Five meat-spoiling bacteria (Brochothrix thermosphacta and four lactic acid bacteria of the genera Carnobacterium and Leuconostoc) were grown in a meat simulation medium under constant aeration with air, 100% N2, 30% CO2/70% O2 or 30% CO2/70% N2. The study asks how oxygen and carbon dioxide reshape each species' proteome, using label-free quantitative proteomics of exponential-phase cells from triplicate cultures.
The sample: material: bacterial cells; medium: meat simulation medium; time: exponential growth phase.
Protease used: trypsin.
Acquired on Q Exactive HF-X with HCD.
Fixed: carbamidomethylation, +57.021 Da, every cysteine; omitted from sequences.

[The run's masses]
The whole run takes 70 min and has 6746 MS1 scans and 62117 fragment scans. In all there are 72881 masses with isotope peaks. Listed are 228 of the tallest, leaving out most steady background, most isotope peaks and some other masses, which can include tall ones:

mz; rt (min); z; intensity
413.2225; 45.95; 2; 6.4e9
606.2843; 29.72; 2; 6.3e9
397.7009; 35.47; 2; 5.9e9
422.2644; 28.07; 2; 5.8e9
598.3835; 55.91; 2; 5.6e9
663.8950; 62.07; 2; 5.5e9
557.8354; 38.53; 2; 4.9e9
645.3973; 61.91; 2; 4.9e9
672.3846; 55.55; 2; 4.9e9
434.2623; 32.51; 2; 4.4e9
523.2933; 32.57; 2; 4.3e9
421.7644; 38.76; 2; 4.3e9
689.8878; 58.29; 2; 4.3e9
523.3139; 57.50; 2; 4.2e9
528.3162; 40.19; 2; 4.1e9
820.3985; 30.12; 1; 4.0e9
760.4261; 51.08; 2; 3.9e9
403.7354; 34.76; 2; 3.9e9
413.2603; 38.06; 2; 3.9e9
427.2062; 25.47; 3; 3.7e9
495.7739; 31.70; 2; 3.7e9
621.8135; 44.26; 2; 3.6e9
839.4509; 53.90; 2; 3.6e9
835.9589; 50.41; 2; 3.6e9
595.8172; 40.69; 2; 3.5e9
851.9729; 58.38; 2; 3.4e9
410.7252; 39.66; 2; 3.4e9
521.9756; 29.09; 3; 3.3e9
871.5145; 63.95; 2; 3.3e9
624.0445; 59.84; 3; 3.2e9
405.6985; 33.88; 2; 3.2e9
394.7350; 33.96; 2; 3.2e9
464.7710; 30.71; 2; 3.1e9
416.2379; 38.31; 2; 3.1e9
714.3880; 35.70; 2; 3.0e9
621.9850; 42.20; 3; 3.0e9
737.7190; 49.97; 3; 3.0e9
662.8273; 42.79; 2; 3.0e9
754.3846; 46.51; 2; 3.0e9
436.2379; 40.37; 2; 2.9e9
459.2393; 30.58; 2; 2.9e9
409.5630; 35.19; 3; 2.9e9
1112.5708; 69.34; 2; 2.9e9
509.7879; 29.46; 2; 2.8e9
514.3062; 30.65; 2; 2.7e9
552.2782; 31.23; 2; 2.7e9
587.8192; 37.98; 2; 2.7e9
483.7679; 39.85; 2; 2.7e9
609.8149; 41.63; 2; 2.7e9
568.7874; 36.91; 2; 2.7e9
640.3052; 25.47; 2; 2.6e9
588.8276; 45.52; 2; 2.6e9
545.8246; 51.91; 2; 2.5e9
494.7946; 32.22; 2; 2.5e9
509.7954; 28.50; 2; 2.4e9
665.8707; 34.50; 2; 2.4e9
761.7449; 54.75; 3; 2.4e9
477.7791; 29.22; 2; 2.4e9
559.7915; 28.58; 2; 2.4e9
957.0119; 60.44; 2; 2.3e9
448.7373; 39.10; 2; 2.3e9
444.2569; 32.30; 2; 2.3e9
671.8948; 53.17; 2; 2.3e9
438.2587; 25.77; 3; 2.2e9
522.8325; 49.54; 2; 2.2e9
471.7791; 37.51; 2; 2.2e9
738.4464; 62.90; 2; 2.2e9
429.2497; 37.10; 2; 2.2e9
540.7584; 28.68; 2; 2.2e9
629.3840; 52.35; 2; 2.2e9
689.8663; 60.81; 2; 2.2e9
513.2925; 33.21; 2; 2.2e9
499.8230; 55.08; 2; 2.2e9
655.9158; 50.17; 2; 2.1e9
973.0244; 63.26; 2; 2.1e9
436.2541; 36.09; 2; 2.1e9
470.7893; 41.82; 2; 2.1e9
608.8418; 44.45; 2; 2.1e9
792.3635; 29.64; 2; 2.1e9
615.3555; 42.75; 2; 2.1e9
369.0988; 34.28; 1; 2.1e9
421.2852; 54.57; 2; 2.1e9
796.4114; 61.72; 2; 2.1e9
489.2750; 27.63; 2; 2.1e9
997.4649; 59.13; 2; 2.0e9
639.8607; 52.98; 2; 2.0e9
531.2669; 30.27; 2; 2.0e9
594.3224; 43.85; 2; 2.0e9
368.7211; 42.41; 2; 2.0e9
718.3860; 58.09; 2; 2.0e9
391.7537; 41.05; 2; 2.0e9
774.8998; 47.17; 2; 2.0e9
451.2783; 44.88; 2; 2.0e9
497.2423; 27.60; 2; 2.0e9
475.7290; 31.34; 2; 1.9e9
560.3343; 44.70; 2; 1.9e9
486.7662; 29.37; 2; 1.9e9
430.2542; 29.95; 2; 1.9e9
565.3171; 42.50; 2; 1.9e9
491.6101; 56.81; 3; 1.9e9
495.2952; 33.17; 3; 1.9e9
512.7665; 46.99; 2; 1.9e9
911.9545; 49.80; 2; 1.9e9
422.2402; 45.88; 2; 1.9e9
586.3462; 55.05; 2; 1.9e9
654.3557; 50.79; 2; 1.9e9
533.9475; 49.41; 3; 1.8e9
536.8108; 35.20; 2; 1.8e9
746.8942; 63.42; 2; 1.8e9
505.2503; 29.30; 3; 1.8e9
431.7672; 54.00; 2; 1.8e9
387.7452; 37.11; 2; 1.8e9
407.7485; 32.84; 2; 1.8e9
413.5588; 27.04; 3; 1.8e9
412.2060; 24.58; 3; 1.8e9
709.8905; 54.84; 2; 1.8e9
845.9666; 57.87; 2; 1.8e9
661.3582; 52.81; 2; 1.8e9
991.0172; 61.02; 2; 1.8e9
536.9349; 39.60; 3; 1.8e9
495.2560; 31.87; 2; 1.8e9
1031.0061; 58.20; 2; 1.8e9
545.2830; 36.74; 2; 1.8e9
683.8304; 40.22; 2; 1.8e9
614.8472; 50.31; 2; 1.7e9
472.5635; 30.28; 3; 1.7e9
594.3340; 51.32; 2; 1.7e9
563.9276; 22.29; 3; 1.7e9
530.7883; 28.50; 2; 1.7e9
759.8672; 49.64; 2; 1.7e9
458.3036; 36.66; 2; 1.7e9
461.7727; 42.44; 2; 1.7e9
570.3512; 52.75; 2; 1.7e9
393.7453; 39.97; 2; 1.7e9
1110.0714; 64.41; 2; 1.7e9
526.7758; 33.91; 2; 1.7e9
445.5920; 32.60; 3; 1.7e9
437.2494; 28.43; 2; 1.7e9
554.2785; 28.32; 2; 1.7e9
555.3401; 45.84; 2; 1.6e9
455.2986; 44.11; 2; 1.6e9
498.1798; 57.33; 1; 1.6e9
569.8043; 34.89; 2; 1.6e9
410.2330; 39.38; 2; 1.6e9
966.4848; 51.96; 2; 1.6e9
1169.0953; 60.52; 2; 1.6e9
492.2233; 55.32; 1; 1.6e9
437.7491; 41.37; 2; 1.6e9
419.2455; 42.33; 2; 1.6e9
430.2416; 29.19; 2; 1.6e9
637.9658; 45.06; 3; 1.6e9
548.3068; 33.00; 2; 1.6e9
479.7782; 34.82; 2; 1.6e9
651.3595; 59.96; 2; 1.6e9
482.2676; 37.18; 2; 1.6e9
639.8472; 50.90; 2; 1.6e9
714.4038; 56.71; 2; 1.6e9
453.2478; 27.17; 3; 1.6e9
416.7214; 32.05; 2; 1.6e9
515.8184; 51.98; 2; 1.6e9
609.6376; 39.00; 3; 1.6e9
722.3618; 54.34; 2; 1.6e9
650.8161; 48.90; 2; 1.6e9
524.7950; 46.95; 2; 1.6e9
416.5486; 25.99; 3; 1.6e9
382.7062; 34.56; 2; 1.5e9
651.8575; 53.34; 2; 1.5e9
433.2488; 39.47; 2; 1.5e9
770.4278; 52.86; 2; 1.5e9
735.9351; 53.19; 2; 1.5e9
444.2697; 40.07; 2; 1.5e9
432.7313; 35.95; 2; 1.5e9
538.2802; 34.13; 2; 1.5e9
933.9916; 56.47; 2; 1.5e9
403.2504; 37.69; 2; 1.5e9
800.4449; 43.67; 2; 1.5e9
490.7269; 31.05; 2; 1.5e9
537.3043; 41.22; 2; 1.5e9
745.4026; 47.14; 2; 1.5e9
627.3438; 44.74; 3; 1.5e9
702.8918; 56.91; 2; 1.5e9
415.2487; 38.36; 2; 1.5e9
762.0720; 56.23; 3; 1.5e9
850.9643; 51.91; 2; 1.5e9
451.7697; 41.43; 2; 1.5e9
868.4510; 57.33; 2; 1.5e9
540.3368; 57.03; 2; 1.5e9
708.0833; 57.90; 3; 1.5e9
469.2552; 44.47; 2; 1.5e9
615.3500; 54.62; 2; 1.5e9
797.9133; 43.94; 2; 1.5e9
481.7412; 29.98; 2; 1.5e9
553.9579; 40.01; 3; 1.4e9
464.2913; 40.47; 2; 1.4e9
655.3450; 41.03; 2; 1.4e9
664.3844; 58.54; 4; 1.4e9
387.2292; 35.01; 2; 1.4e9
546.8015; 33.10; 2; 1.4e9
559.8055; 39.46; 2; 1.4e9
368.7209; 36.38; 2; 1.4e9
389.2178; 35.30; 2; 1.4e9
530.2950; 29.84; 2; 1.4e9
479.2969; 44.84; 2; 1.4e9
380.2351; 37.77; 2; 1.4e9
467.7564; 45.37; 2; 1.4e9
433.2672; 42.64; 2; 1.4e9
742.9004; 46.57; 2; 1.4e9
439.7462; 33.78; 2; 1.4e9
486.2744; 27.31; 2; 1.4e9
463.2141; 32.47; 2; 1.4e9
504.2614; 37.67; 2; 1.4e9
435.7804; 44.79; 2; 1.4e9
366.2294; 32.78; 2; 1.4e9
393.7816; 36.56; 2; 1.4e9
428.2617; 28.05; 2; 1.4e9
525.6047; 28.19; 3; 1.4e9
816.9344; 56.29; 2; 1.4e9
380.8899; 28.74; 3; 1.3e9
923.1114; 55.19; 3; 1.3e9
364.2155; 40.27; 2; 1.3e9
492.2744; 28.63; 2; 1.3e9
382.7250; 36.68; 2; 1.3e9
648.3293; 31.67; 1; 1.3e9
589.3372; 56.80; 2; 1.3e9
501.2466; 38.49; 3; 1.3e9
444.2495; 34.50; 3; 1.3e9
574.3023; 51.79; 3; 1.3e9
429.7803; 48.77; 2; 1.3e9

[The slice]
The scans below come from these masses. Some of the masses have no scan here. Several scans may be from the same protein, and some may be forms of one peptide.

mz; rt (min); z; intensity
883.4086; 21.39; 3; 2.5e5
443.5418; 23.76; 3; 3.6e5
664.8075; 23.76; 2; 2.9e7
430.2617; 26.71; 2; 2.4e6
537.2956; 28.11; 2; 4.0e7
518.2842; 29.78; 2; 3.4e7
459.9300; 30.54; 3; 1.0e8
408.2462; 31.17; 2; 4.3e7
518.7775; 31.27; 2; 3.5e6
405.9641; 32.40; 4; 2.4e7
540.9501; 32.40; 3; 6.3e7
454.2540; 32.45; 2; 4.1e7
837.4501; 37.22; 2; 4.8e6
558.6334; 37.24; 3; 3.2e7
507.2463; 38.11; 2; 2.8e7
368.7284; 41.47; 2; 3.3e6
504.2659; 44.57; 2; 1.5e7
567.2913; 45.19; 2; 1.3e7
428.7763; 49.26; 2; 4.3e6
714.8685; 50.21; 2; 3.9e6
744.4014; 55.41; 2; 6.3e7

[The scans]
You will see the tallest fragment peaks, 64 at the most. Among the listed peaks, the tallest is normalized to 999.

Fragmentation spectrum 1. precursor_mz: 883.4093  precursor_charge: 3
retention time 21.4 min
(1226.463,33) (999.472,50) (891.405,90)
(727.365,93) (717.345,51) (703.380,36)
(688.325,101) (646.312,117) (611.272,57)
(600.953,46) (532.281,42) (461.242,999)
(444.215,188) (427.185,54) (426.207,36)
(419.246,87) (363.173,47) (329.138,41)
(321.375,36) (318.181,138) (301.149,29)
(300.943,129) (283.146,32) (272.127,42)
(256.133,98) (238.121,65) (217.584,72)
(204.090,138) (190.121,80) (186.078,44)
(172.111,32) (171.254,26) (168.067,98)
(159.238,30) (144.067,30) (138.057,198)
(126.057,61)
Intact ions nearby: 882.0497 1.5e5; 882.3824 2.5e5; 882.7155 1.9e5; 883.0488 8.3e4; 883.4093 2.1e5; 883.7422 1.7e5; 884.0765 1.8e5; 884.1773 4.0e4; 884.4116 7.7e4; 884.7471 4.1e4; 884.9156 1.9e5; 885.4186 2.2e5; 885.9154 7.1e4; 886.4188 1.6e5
Assigned peaks: -
Proposed peptide: no confident match

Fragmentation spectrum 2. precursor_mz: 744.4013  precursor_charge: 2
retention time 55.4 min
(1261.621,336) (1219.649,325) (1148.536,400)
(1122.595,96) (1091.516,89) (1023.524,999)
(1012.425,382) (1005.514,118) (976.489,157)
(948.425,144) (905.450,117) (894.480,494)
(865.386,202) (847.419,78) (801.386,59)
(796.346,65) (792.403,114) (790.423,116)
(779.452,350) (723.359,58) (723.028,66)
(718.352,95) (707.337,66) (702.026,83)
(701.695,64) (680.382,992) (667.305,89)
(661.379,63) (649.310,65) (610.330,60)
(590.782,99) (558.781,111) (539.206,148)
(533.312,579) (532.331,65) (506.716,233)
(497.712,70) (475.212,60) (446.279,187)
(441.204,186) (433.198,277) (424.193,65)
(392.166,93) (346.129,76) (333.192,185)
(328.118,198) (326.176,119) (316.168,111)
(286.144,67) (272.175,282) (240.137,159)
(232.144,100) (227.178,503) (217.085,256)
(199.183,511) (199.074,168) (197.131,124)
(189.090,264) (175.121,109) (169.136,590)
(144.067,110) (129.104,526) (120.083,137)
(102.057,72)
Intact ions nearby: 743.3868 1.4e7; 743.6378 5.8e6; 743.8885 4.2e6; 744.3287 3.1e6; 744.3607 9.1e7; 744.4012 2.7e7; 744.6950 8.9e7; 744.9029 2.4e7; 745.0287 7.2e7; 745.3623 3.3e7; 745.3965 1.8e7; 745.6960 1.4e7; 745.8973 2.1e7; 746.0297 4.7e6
Assigned peaks:
175.12 → y1
272.18 → y2
532.33 → y4
661.38 → y5
790.42 → y6
905.45 → y7
976.49 → y8
1091.52 → y9
1148.54 → y10
1261.62 → y11
227.18 → b2
199.18 → a2
286.14 → int. LGD
102.06 → immonium E
120.08 → immonium F
Proposed peptide: ILLGDADEEFIPR (confident)

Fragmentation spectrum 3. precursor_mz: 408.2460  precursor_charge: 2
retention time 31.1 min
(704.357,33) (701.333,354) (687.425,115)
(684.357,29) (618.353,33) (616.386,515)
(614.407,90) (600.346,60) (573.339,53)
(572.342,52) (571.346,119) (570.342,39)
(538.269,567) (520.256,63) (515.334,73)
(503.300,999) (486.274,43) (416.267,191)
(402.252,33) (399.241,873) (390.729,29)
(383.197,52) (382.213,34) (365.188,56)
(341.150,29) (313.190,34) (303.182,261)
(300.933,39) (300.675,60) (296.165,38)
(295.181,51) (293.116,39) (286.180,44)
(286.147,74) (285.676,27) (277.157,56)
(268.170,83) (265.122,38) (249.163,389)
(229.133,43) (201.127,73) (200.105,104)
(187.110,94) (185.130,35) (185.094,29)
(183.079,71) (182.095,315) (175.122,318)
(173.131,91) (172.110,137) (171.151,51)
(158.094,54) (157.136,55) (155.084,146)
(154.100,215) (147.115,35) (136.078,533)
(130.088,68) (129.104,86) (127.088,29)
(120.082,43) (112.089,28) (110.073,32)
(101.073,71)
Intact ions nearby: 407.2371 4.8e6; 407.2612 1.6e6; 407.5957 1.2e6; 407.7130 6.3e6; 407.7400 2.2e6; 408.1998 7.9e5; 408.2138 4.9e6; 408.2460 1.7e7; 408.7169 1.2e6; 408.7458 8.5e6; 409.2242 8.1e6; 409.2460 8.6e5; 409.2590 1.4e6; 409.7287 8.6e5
Assigned peaks:
175.12 → y1
303.18 → y2
416.27 → y3
503.30 → y4
616.39 → y5
687.43 → y6
200.11 → b2
313.19 → b3
158.09 → y1-NH3
486.27 → y4-NH3
182.10 → b2-H2O
183.08 → b2-NH3
295.18 → b3-H2O
296.17 → b3-NH3
382.21 → b4-H2O
383.20 → b4-NH3
101.07 → a1
172.11 → a2
399.24 → precursor-H2O^2
157.14 → int. AI-CO
173.13 → int. IS-CO
185.13 → int. AI
201.13 → int. IS
112.09 → immonium R-NH3
Proposed peptide: QAISIQR (confident)

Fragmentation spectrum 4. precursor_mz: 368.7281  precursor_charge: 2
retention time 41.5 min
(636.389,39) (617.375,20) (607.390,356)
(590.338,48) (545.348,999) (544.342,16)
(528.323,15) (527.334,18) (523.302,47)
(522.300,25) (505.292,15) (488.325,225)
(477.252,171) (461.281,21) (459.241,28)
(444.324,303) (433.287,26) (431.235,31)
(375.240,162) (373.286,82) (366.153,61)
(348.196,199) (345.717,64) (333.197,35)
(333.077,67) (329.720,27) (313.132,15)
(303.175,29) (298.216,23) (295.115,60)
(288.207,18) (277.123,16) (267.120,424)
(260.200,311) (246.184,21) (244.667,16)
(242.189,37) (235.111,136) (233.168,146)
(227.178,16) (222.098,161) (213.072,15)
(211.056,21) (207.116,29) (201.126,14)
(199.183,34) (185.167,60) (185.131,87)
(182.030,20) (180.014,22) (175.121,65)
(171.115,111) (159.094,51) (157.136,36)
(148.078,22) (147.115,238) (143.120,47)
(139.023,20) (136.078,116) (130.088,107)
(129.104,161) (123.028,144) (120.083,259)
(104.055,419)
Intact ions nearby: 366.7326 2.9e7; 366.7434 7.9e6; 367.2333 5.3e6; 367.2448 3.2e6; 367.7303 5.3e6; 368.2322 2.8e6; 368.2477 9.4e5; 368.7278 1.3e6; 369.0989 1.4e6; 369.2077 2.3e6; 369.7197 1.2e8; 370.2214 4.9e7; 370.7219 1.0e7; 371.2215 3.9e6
Assigned peaks:
147.12 → y1
246.18 → y2
235.11 → b2
590.34 → b6
130.09 → y1-NH3
207.12 → a2
120.08 → immonium F
Proposed peptide: FSGKAVK (tentative); or AGYLALK as its M+1 isotope (doubtful)

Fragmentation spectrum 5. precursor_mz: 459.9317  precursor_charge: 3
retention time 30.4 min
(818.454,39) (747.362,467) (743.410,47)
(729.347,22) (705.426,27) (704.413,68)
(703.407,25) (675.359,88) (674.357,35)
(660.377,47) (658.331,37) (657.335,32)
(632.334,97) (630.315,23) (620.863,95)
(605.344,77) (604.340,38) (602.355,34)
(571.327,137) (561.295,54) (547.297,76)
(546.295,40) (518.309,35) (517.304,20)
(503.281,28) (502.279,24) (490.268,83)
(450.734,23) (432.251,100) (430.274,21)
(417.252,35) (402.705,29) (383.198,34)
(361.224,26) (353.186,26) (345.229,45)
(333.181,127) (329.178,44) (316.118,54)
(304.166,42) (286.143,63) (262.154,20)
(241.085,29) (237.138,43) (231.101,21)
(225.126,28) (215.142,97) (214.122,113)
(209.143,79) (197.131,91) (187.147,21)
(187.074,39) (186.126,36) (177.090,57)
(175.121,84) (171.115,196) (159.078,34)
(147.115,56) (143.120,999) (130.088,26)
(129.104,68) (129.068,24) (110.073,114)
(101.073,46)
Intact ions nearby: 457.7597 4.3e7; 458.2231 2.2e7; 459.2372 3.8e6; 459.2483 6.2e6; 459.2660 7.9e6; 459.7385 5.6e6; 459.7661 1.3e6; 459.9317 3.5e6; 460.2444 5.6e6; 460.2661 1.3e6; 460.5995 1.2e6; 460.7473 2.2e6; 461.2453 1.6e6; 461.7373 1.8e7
Assigned peaks:
175.12 → y1
345.23 → y3
743.41 → y7
571.33 → y10^2
620.86 → y11^2
237.14 → b2
209.14 → a2
110.07 → immonium H
Proposed peptide: HVLERPVSDGIR (fairly confident)

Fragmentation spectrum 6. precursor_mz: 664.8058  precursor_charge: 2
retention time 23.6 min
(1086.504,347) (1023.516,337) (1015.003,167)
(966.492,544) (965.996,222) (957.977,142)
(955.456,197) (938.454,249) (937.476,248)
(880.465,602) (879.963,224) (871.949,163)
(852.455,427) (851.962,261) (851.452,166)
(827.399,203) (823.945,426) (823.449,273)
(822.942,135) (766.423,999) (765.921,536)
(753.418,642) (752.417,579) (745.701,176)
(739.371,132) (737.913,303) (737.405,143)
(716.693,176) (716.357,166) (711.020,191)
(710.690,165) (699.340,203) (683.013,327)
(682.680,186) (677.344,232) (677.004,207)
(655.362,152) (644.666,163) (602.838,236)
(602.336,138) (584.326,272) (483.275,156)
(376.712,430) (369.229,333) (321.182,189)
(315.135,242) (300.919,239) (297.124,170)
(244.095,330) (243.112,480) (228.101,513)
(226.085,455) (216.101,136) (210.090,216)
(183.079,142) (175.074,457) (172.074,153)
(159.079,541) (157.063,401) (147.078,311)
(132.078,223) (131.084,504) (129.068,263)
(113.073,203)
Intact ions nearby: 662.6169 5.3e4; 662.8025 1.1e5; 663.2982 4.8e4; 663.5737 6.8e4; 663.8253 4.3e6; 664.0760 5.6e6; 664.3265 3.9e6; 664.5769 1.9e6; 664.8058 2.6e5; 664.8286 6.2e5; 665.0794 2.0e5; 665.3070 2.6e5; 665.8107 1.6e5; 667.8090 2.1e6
Assigned peaks:
321.18 → y3
699.34 → y6
827.40 → y7
955.46 → y8
1086.50 → y9
243.11 → b2
226.09 → b2-NH3
Proposed peptide: NQMQQSYQSSK (fairly confident)

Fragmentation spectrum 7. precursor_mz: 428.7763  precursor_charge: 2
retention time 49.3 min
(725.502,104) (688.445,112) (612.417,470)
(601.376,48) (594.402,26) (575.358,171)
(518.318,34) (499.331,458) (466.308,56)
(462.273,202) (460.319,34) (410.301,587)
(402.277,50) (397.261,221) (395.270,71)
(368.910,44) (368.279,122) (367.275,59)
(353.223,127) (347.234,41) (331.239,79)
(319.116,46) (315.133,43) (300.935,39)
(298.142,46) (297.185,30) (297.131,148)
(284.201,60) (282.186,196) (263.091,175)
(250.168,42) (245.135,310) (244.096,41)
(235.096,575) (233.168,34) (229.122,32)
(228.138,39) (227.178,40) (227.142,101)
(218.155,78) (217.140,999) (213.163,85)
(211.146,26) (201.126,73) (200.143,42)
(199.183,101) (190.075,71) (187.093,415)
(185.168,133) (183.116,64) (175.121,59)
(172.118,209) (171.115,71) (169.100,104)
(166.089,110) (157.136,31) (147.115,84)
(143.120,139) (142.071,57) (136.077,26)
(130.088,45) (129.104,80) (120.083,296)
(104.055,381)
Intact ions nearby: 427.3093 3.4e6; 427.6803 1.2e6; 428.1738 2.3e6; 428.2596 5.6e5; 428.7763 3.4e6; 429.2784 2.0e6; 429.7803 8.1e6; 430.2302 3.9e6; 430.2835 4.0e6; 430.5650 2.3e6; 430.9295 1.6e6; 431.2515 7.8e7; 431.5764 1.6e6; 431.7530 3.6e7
Assigned peaks:
147.12 → y1
218.16 → y2
331.24 → y3
402.28 → y4
499.33 → y5
250.17 → y5^2
612.42 → y6
725.50 → y7
245.14 → b2
129.10 → y1-H2O
130.09 → y1-NH3
200.14 → y2-H2O
201.13 → y2-NH3
217.14 → a2
282.19 → int. LPA
353.22 → int. PAIA
395.27 → int. ILPA
104.06 → immonium M
Proposed peptide: MILPAIAK (confident)

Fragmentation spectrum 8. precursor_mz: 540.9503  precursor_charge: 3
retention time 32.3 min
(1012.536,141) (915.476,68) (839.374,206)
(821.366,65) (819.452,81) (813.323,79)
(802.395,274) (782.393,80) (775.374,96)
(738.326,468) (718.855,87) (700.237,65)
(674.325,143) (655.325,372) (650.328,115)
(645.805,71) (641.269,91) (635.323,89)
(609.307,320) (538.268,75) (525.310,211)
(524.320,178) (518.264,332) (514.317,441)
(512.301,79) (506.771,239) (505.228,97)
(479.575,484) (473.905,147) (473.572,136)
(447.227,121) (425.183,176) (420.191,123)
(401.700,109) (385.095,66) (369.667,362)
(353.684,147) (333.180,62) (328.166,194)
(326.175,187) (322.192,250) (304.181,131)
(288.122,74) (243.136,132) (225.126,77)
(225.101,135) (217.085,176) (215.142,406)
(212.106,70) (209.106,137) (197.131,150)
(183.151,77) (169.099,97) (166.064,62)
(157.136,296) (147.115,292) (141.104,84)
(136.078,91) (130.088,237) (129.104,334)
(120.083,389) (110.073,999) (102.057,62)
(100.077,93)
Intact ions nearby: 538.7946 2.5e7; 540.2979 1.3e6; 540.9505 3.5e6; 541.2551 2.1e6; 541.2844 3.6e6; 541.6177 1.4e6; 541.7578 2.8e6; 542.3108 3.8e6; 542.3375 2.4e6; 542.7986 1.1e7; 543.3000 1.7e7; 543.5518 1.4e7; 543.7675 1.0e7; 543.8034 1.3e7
Assigned peaks:
147.12 → y1
333.18 → y3
447.23 → y4
518.26 → y5
655.33 → y6
328.17 → y6^2
802.40 → y7
401.70 → y7^2
915.48 → y8
1012.54 → y9
506.77 → y9^2
650.33 → y12^2
718.86 → y13^2
479.58 → y13^3
322.19 → b3
538.27 → b5
609.31 → b6
353.68 → b7^2
819.45 → b8
129.10 → y1-H2O
130.09 → y1-NH3
304.18 → b3-H2O
157.14 → a2
141.10 → int. AP-CO
169.10 → int. AP
209.11 → int. HA
217.09 → int. SE
225.10 → int. HS
288.12 → int. SEA
425.18 → int. HSEA
102.06 → immonium E
110.07 → immonium H
120.08 → immonium F
Proposed peptide: AIHSEAPIFHANGEK (confident)

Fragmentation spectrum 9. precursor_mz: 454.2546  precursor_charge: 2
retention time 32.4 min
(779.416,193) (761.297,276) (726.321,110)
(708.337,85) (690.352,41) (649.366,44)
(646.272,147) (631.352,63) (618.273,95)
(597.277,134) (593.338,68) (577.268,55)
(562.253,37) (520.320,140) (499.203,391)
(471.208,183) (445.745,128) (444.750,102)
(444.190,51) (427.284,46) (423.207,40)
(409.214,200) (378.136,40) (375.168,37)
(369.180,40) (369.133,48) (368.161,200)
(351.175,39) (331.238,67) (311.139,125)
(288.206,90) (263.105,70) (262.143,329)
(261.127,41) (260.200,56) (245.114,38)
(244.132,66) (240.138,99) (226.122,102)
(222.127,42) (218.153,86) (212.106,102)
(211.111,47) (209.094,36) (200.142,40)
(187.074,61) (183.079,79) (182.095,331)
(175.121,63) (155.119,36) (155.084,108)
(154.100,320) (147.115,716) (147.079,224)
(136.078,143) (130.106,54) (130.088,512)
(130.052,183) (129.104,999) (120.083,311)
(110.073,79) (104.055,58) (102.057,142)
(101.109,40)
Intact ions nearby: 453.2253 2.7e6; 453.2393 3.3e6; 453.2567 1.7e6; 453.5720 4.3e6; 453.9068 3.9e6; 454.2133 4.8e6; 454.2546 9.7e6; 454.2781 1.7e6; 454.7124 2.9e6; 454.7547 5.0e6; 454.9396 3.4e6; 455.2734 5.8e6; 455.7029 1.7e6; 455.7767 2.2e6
Assigned peaks:
147.12 → y1
218.15 → y2
331.24 → y3
593.34 → y5
200.14 → b2
577.27 → b5
690.35 → b6
129.10 → y1-H2O
130.09 → y1-NH3
101.11 → a1
445.75 → precursor-NH3^2
378.14 → int. DFD
120.08 → immonium F
130.11 → y1-H2O+i
Proposed peptide: KADFDLAK (confident)

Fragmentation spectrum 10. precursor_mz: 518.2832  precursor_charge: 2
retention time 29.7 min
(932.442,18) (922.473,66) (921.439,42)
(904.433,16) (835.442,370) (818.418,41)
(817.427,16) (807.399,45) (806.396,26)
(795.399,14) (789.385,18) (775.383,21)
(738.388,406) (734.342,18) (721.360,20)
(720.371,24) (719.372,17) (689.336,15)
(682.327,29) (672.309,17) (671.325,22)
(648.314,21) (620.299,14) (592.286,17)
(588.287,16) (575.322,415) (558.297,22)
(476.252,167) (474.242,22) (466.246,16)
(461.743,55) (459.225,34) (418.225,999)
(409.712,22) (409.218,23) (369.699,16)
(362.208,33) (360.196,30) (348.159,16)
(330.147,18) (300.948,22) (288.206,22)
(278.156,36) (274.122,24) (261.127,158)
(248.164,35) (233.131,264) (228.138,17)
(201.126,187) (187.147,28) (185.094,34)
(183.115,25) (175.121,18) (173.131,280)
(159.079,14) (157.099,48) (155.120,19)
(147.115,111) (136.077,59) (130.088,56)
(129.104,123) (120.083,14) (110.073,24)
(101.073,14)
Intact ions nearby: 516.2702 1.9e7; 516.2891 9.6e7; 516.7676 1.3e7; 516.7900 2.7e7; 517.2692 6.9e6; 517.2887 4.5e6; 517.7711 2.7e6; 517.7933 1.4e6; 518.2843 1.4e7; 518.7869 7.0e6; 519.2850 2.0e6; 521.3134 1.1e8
Assigned peaks:
147.12 → y1
248.16 → y2
362.21 → y3
476.25 → y4
575.32 → y5
738.39 → y6
369.70 → y6^2
835.44 → y7
418.23 → y7^2
922.47 → y8
461.74 → y8^2
201.13 → b2
129.10 → y1-H2O
130.09 → y1-NH3
459.23 → y4-NH3
558.30 → y5-NH3
720.37 → y6-H2O
721.36 → y6-NH3
817.43 → y7-H2O
818.42 → y7-NH3
409.22 → y7-H2O^2
409.71 → y7-NH3^2
183.12 → b2-H2O
173.13 → a2
157.10 → int. SP-CO
185.09 → int. SP
233.13 → int. PY-CO
261.13 → int. PY
330.15 → int. NNT
348.16 → int. SPY
360.20 → int. PYV
474.24 → int. PYVN
588.29 → int. PYVNN
689.34 → int. PYVNNT
136.08 → immonium Y
Proposed peptide: ISPYVNNTK (confident)

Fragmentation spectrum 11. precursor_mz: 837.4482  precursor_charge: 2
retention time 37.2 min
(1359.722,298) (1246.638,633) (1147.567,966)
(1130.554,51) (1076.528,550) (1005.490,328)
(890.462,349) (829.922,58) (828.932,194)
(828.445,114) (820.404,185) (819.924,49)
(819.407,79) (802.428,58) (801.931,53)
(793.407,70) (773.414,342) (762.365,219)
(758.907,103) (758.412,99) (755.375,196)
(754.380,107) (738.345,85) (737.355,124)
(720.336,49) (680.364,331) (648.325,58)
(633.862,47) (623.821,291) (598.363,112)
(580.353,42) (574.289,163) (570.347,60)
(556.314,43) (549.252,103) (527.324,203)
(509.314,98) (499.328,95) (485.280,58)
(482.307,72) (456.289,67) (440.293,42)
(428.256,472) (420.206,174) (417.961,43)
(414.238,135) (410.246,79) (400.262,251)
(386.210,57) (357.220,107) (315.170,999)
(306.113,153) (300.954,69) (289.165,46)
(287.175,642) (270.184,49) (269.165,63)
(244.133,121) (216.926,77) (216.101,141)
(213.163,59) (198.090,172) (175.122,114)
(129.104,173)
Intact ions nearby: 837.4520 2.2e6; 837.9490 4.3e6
Assigned peaks:
175.12 → y1
289.17 → y2
420.21 → y3
549.25 → y4
648.33 → y5
762.37 → y6
890.46 → y7
1005.49 → y8
1076.53 → y9
1147.57 → y10
574.29 → y10^2
1246.64 → y11
623.82 → y11^2
1359.72 → y12
680.36 → y12^2
758.41 → y14^2
801.93 → y15^2
216.10 → b3
315.17 → b4
428.26 → b5
527.32 → b6
598.36 → b7
793.41 → y15-NH3^2
198.09 → b3-H2O
410.25 → b5-H2O
509.31 → b6-H2O
580.35 → b7-H2O
287.18 → a4
400.26 → a5
499.33 → a6
828.45 → precursor-H2O^2
828.93 → precursor-NH3^2
213.16 → int. VI
244.13 → int. DK
270.18 → int. GVI
357.22 → int. SGVI
386.21 → int. AADK
758.91 → y14^2+i
802.43 → y15^2+i
Proposed peptide: ASGVIVAADKNVEMNR (confident)

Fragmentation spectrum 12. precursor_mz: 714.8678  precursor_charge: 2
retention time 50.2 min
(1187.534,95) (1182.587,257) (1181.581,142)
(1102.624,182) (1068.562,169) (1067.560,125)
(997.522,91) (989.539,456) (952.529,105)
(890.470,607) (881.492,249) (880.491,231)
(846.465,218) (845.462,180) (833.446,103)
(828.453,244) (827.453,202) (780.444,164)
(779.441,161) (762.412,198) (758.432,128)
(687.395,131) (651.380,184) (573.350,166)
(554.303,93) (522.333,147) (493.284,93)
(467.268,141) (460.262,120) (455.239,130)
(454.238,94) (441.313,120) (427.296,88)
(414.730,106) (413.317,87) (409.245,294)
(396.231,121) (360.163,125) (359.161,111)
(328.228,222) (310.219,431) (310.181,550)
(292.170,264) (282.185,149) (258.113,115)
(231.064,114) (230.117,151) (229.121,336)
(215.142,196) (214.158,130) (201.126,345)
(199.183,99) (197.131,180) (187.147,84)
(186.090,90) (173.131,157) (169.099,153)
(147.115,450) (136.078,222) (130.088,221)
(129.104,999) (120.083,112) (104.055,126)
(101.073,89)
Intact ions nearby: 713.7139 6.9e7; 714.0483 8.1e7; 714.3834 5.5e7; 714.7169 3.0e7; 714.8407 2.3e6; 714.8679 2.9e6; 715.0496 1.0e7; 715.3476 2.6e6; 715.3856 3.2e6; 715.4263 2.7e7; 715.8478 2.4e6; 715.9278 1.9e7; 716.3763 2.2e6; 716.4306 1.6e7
Assigned peaks:
147.12 → y1
493.28 → y4
997.52 → y9
1068.56 → y10
229.12 → b2
360.16 → b3
129.10 → y1-H2O
130.09 → y1-NH3
1182.59 → y11-NH3
201.13 → a2
101.07 → immonium Q
104.06 → immonium M
120.08 → immonium F
136.08 → immonium Y
Proposed peptide: DLMANGAYVAFQK as its M+1 isotope (leaning)

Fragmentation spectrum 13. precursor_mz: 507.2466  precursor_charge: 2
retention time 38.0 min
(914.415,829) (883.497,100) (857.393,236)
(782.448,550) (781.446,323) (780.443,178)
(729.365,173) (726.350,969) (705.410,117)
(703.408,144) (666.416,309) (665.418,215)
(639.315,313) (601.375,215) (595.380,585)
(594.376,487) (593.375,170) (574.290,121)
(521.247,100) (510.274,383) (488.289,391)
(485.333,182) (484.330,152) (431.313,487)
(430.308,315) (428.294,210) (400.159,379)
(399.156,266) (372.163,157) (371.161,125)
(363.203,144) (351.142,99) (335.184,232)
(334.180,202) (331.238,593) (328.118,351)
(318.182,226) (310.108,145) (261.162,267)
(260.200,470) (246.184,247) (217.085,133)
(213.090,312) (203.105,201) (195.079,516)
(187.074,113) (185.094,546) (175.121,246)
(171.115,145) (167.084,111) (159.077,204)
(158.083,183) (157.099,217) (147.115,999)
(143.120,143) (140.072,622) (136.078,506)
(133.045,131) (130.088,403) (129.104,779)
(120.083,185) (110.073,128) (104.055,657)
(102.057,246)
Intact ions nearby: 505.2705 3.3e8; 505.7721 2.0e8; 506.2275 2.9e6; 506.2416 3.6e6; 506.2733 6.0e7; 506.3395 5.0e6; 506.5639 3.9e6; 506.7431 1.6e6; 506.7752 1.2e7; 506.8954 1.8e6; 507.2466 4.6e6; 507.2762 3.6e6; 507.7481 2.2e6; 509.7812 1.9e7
Assigned peaks:
175.12 → y1
363.20 → y3
510.27 → y4
639.32 → y5
726.35 → y6
857.39 → y7
914.42 → y8
157.10 → b2
129.10 → a2
102.06 → immonium E
104.06 → immonium M
120.08 → immonium F
Proposed peptide: VGMSEFSTR (confident)

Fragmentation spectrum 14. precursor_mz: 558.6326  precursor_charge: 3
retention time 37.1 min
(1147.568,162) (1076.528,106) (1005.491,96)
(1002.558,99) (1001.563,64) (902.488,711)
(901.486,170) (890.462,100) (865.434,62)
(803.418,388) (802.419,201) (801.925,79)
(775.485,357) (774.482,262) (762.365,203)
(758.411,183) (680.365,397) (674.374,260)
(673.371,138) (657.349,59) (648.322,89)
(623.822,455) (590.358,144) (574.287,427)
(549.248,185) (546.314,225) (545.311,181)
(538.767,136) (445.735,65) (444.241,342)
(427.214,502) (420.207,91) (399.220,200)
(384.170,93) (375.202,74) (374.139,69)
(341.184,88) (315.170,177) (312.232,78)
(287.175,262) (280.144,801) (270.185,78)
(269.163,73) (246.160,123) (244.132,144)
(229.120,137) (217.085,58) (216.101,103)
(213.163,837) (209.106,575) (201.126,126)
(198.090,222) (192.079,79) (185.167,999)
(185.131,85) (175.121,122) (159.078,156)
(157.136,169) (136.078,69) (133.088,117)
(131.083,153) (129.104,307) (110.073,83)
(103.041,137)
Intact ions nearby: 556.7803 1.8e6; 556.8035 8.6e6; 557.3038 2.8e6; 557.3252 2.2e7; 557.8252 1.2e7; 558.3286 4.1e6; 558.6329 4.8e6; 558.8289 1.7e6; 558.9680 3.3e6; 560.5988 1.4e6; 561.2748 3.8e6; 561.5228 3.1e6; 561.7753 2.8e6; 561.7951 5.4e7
Same neutral mass as scan 11, at another charge and at about the same time. Recurring here: scan 11's y8, y9, y10, y10^2, y11^2, y12^2, y14^2 and y15^2.
Assigned peaks:
175.12 → y1
420.21 → y3
549.25 → y4
648.32 → y5
762.37 → y6
890.46 → y7
445.74 → y7^2
1005.49 → y8
1076.53 → y9
538.77 → y9^2
1147.57 → y10
574.29 → y10^2
623.82 → y11^2
680.37 → y12^2
758.41 → y14^2
801.93 → y15^2
159.08 → b2
216.10 → b3
315.17 → b4
198.09 → b3-H2O
131.08 → a2
287.18 → a4
244.13 → int. SGV
270.19 → int. GVI
Proposed peptide: ASGVIVAADKNVEMNR (confident)
Probable co-eluting peptide: IVVEQGIEAR [z=2] - b2 213.16, y2 246.16, b3 312.23, y3 375.20, y5 545.31, y6 673.37, y7 802.42, y8 901.49

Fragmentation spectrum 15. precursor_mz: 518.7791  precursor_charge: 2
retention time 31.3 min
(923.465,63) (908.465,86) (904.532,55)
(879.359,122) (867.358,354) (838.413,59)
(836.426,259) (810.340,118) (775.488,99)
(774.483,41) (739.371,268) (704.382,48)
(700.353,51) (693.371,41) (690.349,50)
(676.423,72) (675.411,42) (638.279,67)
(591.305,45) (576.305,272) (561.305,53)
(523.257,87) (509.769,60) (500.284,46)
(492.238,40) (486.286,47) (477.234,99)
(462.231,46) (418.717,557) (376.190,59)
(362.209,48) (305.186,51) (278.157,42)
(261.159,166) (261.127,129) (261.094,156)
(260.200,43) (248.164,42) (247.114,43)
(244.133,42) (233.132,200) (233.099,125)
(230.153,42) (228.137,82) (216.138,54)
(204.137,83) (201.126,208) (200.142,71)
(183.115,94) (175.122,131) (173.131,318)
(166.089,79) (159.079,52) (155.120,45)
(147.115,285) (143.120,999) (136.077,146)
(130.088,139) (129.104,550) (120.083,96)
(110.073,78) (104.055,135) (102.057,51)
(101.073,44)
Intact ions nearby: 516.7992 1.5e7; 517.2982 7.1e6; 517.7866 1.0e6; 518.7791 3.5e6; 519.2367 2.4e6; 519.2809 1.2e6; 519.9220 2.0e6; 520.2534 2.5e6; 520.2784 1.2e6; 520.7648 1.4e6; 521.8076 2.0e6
Compared with scan 10, the neutral mass is about 0.99 Da heavier. The peaks in common include scan 10's b2, y1, y2 and y3. Moved by the same mass, divided by the ion's charge: scan 10's y4 to 477.23, y5 to 576.31, y6 to 739.37, y7 to 836.43, y7^2 to 418.72.
Assigned peaks:
147.12 → y1
248.16 → y2
362.21 → y3
477.23 → y4
576.31 → y5
739.37 → y6
836.43 → y7
418.72 → y7^2
923.47 → y8
462.23 → y8^2
201.13 → b2
129.10 → y1-H2O
130.09 → y1-NH3
230.15 → y2-H2O
183.12 → b2-H2O
173.13 → a2
509.77 → precursor-H2O^2
136.08 → immonium Y
Proposed peptide: ISPYVN[+0.9840]NTK (fairly confident); or ISPYVNN[+0.9840]TK (doubtful)

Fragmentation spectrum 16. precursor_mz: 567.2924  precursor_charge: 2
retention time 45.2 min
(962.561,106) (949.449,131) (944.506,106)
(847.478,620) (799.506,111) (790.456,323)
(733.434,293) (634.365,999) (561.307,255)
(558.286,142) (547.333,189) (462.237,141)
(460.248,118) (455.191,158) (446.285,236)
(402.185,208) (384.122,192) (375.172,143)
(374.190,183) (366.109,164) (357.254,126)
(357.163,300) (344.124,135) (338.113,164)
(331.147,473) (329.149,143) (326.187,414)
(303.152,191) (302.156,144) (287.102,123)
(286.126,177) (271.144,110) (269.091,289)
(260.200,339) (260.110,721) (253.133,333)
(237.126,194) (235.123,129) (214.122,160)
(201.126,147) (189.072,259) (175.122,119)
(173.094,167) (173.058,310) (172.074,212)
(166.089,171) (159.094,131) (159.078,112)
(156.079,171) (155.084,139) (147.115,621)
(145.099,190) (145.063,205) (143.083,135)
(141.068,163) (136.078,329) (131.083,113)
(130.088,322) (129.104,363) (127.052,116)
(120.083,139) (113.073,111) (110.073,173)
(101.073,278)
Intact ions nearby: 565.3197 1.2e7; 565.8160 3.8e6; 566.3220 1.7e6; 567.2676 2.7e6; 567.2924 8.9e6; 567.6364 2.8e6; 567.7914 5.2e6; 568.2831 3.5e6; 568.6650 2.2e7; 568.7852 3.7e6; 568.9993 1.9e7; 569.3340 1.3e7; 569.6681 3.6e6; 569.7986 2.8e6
Assigned peaks:
147.12 → y1
260.20 → y2
446.29 → y3
547.33 → y4
634.37 → y5
733.43 → y6
790.46 → y7
847.48 → y8
173.06 → b2
287.10 → b3
344.12 → b4
129.10 → y1-H2O
130.09 → y1-NH3
269.09 → b3-H2O
384.12 → b5-NH3
145.06 → a2
558.29 → precursor-H2O^2
214.12 → int. GGV
357.16 → int. STW-H2O
375.17 → int. STW
159.09 → immonium W
Proposed peptide: DGNGGVSTWIK (confident)

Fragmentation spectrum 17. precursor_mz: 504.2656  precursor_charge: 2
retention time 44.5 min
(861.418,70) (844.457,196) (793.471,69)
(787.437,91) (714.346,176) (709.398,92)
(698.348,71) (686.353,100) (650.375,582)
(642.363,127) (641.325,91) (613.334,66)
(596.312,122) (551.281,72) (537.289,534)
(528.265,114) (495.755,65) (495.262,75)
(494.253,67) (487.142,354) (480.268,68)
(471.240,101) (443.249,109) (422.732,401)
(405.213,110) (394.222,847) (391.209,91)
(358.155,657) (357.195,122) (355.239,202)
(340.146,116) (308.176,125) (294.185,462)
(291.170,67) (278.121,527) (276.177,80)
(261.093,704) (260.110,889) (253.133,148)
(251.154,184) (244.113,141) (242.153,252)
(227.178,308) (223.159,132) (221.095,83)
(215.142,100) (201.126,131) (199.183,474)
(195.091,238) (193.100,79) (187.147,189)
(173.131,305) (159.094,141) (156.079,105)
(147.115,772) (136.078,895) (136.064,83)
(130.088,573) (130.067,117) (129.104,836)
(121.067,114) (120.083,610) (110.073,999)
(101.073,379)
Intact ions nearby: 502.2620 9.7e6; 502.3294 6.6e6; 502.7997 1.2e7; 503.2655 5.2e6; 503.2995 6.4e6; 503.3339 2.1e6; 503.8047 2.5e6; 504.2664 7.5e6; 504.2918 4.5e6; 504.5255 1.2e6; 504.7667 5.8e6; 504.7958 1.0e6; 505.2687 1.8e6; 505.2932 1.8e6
Assigned peaks:
147.12 → y1
294.19 → y2
480.27 → y3
537.29 → y4
650.38 → y5
787.44 → y6
394.22 → y6^2
844.46 → y7
422.73 → y7^2
221.10 → b2
358.16 → b3
471.24 → b4
528.27 → b5
714.35 → b6
861.42 → b7
129.10 → y1-H2O
130.09 → y1-NH3
276.18 → y2-H2O
340.15 → b3-H2O
193.10 → a2
443.25 → a4
686.35 → a6
495.26 → precursor-H2O^2
495.76 → precursor-NH3^2
195.09 → int. GH
223.16 → int. HL-CO
244.11 → int. GW
251.15 → int. HL
308.18 → int. GHL
357.20 → int. LGW
110.07 → immonium H
120.08 → immonium F
136.08 → immonium Y
159.09 → immonium W
Proposed peptide: YGHLGWFK (confident)

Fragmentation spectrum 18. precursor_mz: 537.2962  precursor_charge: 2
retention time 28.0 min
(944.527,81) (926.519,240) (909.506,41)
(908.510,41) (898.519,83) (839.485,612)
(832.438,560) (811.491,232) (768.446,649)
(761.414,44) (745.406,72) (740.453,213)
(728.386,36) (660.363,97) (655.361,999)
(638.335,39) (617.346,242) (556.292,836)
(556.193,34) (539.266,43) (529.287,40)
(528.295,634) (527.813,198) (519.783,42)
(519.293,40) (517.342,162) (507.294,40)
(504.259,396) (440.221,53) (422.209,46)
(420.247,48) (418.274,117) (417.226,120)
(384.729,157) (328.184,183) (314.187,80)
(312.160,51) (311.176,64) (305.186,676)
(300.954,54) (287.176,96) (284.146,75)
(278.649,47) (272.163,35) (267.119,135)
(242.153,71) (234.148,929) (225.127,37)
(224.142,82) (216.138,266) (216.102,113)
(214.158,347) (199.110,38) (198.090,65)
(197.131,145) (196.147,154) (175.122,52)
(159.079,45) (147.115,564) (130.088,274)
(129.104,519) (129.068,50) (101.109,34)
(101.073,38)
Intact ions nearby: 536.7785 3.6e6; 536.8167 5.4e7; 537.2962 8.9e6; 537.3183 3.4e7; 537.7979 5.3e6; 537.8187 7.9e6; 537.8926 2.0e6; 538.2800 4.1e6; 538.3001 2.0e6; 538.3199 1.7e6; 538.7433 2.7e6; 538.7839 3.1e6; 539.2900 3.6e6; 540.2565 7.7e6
Assigned peaks:
175.12 → y1
417.23 → y4
504.26 → y5
617.35 → y6
745.41 → y7
832.44 → y8
242.15 → b2
728.39 → y7-NH3
224.14 → b2-H2O
225.13 → b2-NH3
311.18 → b3-H2O
312.16 → b3-NH3
440.22 → b4-NH3
101.07 → a1
214.16 → a2
528.30 → precursor-H2O^2
Proposed peptide: QISQLSGGQR (confident)
Probable co-eluting peptide: RAVNDVIASK [z=2] - y1 147.12, y2 234.15, y3 305.19, y4 418.27, y5 517.34, b5 556.29, b6 655.36, b7 768.45, b8 839.49, b9 926.52

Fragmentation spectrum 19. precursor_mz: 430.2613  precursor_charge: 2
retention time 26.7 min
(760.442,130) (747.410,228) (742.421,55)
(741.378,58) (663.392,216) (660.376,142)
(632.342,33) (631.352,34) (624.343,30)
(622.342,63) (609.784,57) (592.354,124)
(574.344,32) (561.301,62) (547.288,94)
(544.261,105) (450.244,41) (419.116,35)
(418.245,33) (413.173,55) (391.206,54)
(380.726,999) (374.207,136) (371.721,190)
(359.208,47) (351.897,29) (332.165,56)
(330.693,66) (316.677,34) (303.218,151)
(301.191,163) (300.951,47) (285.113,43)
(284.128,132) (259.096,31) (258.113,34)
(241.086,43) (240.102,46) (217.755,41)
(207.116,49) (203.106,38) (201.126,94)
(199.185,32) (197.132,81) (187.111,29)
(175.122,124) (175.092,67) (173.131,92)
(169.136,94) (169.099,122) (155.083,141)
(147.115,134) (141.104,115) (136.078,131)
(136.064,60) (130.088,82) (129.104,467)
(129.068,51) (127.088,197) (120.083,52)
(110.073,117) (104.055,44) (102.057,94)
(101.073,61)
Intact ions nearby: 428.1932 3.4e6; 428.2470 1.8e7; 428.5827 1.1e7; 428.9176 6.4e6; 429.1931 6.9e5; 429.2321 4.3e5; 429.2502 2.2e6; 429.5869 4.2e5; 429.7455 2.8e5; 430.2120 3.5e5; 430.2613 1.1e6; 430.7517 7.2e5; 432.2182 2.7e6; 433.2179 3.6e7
Assigned peaks:
175.12 → y1
303.22 → y2
561.30 → y4
660.38 → y5
330.69 → y5^2
102.06 → immonium E
Proposed peptide: KAVEEKR (leaning)

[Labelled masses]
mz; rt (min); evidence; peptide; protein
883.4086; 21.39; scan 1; no label; -
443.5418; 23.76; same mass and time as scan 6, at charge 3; NQMQQSYQSSK; Peptide transporter (A0A5F0MCX7)
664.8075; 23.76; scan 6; NQMQQSYQSSK; Peptide transporter (A0A5F0MCX7)
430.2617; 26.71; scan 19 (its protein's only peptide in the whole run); KAVEEKR (uncertain); Uncharacterized protein (A0AAW9JQ90), if the peptide is right (rests on one peptide)
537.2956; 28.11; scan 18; QISQLSGGQR; Peptide transporter (A0A5F0MCX7)
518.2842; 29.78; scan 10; ISPYVNNTK; Amino acid permease (A0A5F0MFI5)
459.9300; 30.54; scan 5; HVLERPVSDGIR; PTS fructose transporter subunit IIC (A0A7Z8CYA2)
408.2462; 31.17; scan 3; QAISIQR; Peptide transporter (A0A5F0MCX7)
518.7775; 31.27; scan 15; ISPYVN[+0.9840]NTK (site uncertain); Amino acid permease (A0A5F0MFI5)
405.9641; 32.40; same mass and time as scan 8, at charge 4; AIHSEAPIFHANGEK; PTS fructose transporter subunit IIC (A0A7Z8CYA2)
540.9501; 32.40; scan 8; AIHSEAPIFHANGEK; PTS fructose transporter subunit IIC (A0A7Z8CYA2)
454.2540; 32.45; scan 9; KADFDLAK; Peptide transporter (A0A5F0MCX7)
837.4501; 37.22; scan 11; ASGVIVAADKNVEMNR; PTS fructose transporter subunit IIC (A0A7Z8CYA2)
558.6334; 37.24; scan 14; ASGVIVAADKNVEMNR; PTS fructose transporter subunit IIC (A0A7Z8CYA2)
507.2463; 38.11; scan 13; VGMSEFSTR; Peptide transporter (A0A5F0MCX7)
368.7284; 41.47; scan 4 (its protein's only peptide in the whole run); FSGKAVK (only a guess); Putative membrane protein containing permease domain (A0A2X0QIV9), if the peptide is right (rests on one peptide)
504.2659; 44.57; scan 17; YGHLGWFK; Peptide transporter (A0A5F0MCX7)
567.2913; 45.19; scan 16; DGNGGVSTWIK; Amino acid permease (A0A5F0MFI5)
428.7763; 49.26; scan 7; MILPAIAK; Amino acid permease (A0A5F0MFI5)
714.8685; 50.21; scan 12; DLMANGAYVAFQK as its M+1 isotope (uncertain); Amino acid permease (A0A5F0MFI5), if the peptide is right
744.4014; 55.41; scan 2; ILLGDADEEFIPR; Amino acid permease (A0A5F0MFI5)

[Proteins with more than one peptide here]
- Scans 2, 7, 10, 15 and 16: 4 peptides of Amino acid permease (CKN69_07170, A0A5F0MFI5). These scans cover residues 65-75, 219-227, 316-328 and 464-471 of its 477 residues. Scan 12 may belong here too.
- Scans 3, 6, 9, 13, 17 and 18: 6 peptides of Peptide transporter (CKN69_12365, A0A5F0MCX7). These scans cover residues 6-12, 70-80, 109-116, 120-127 and 133-151 of its 253 residues.
- Scans 5, 8, 11 and 14: 3 peptides of PTS fructose transporter subunit IIC (CKN69_07615, A0A7Z8CYA2). These scans cover residues 229-244, 249-260 and 269-283 of its 628 residues.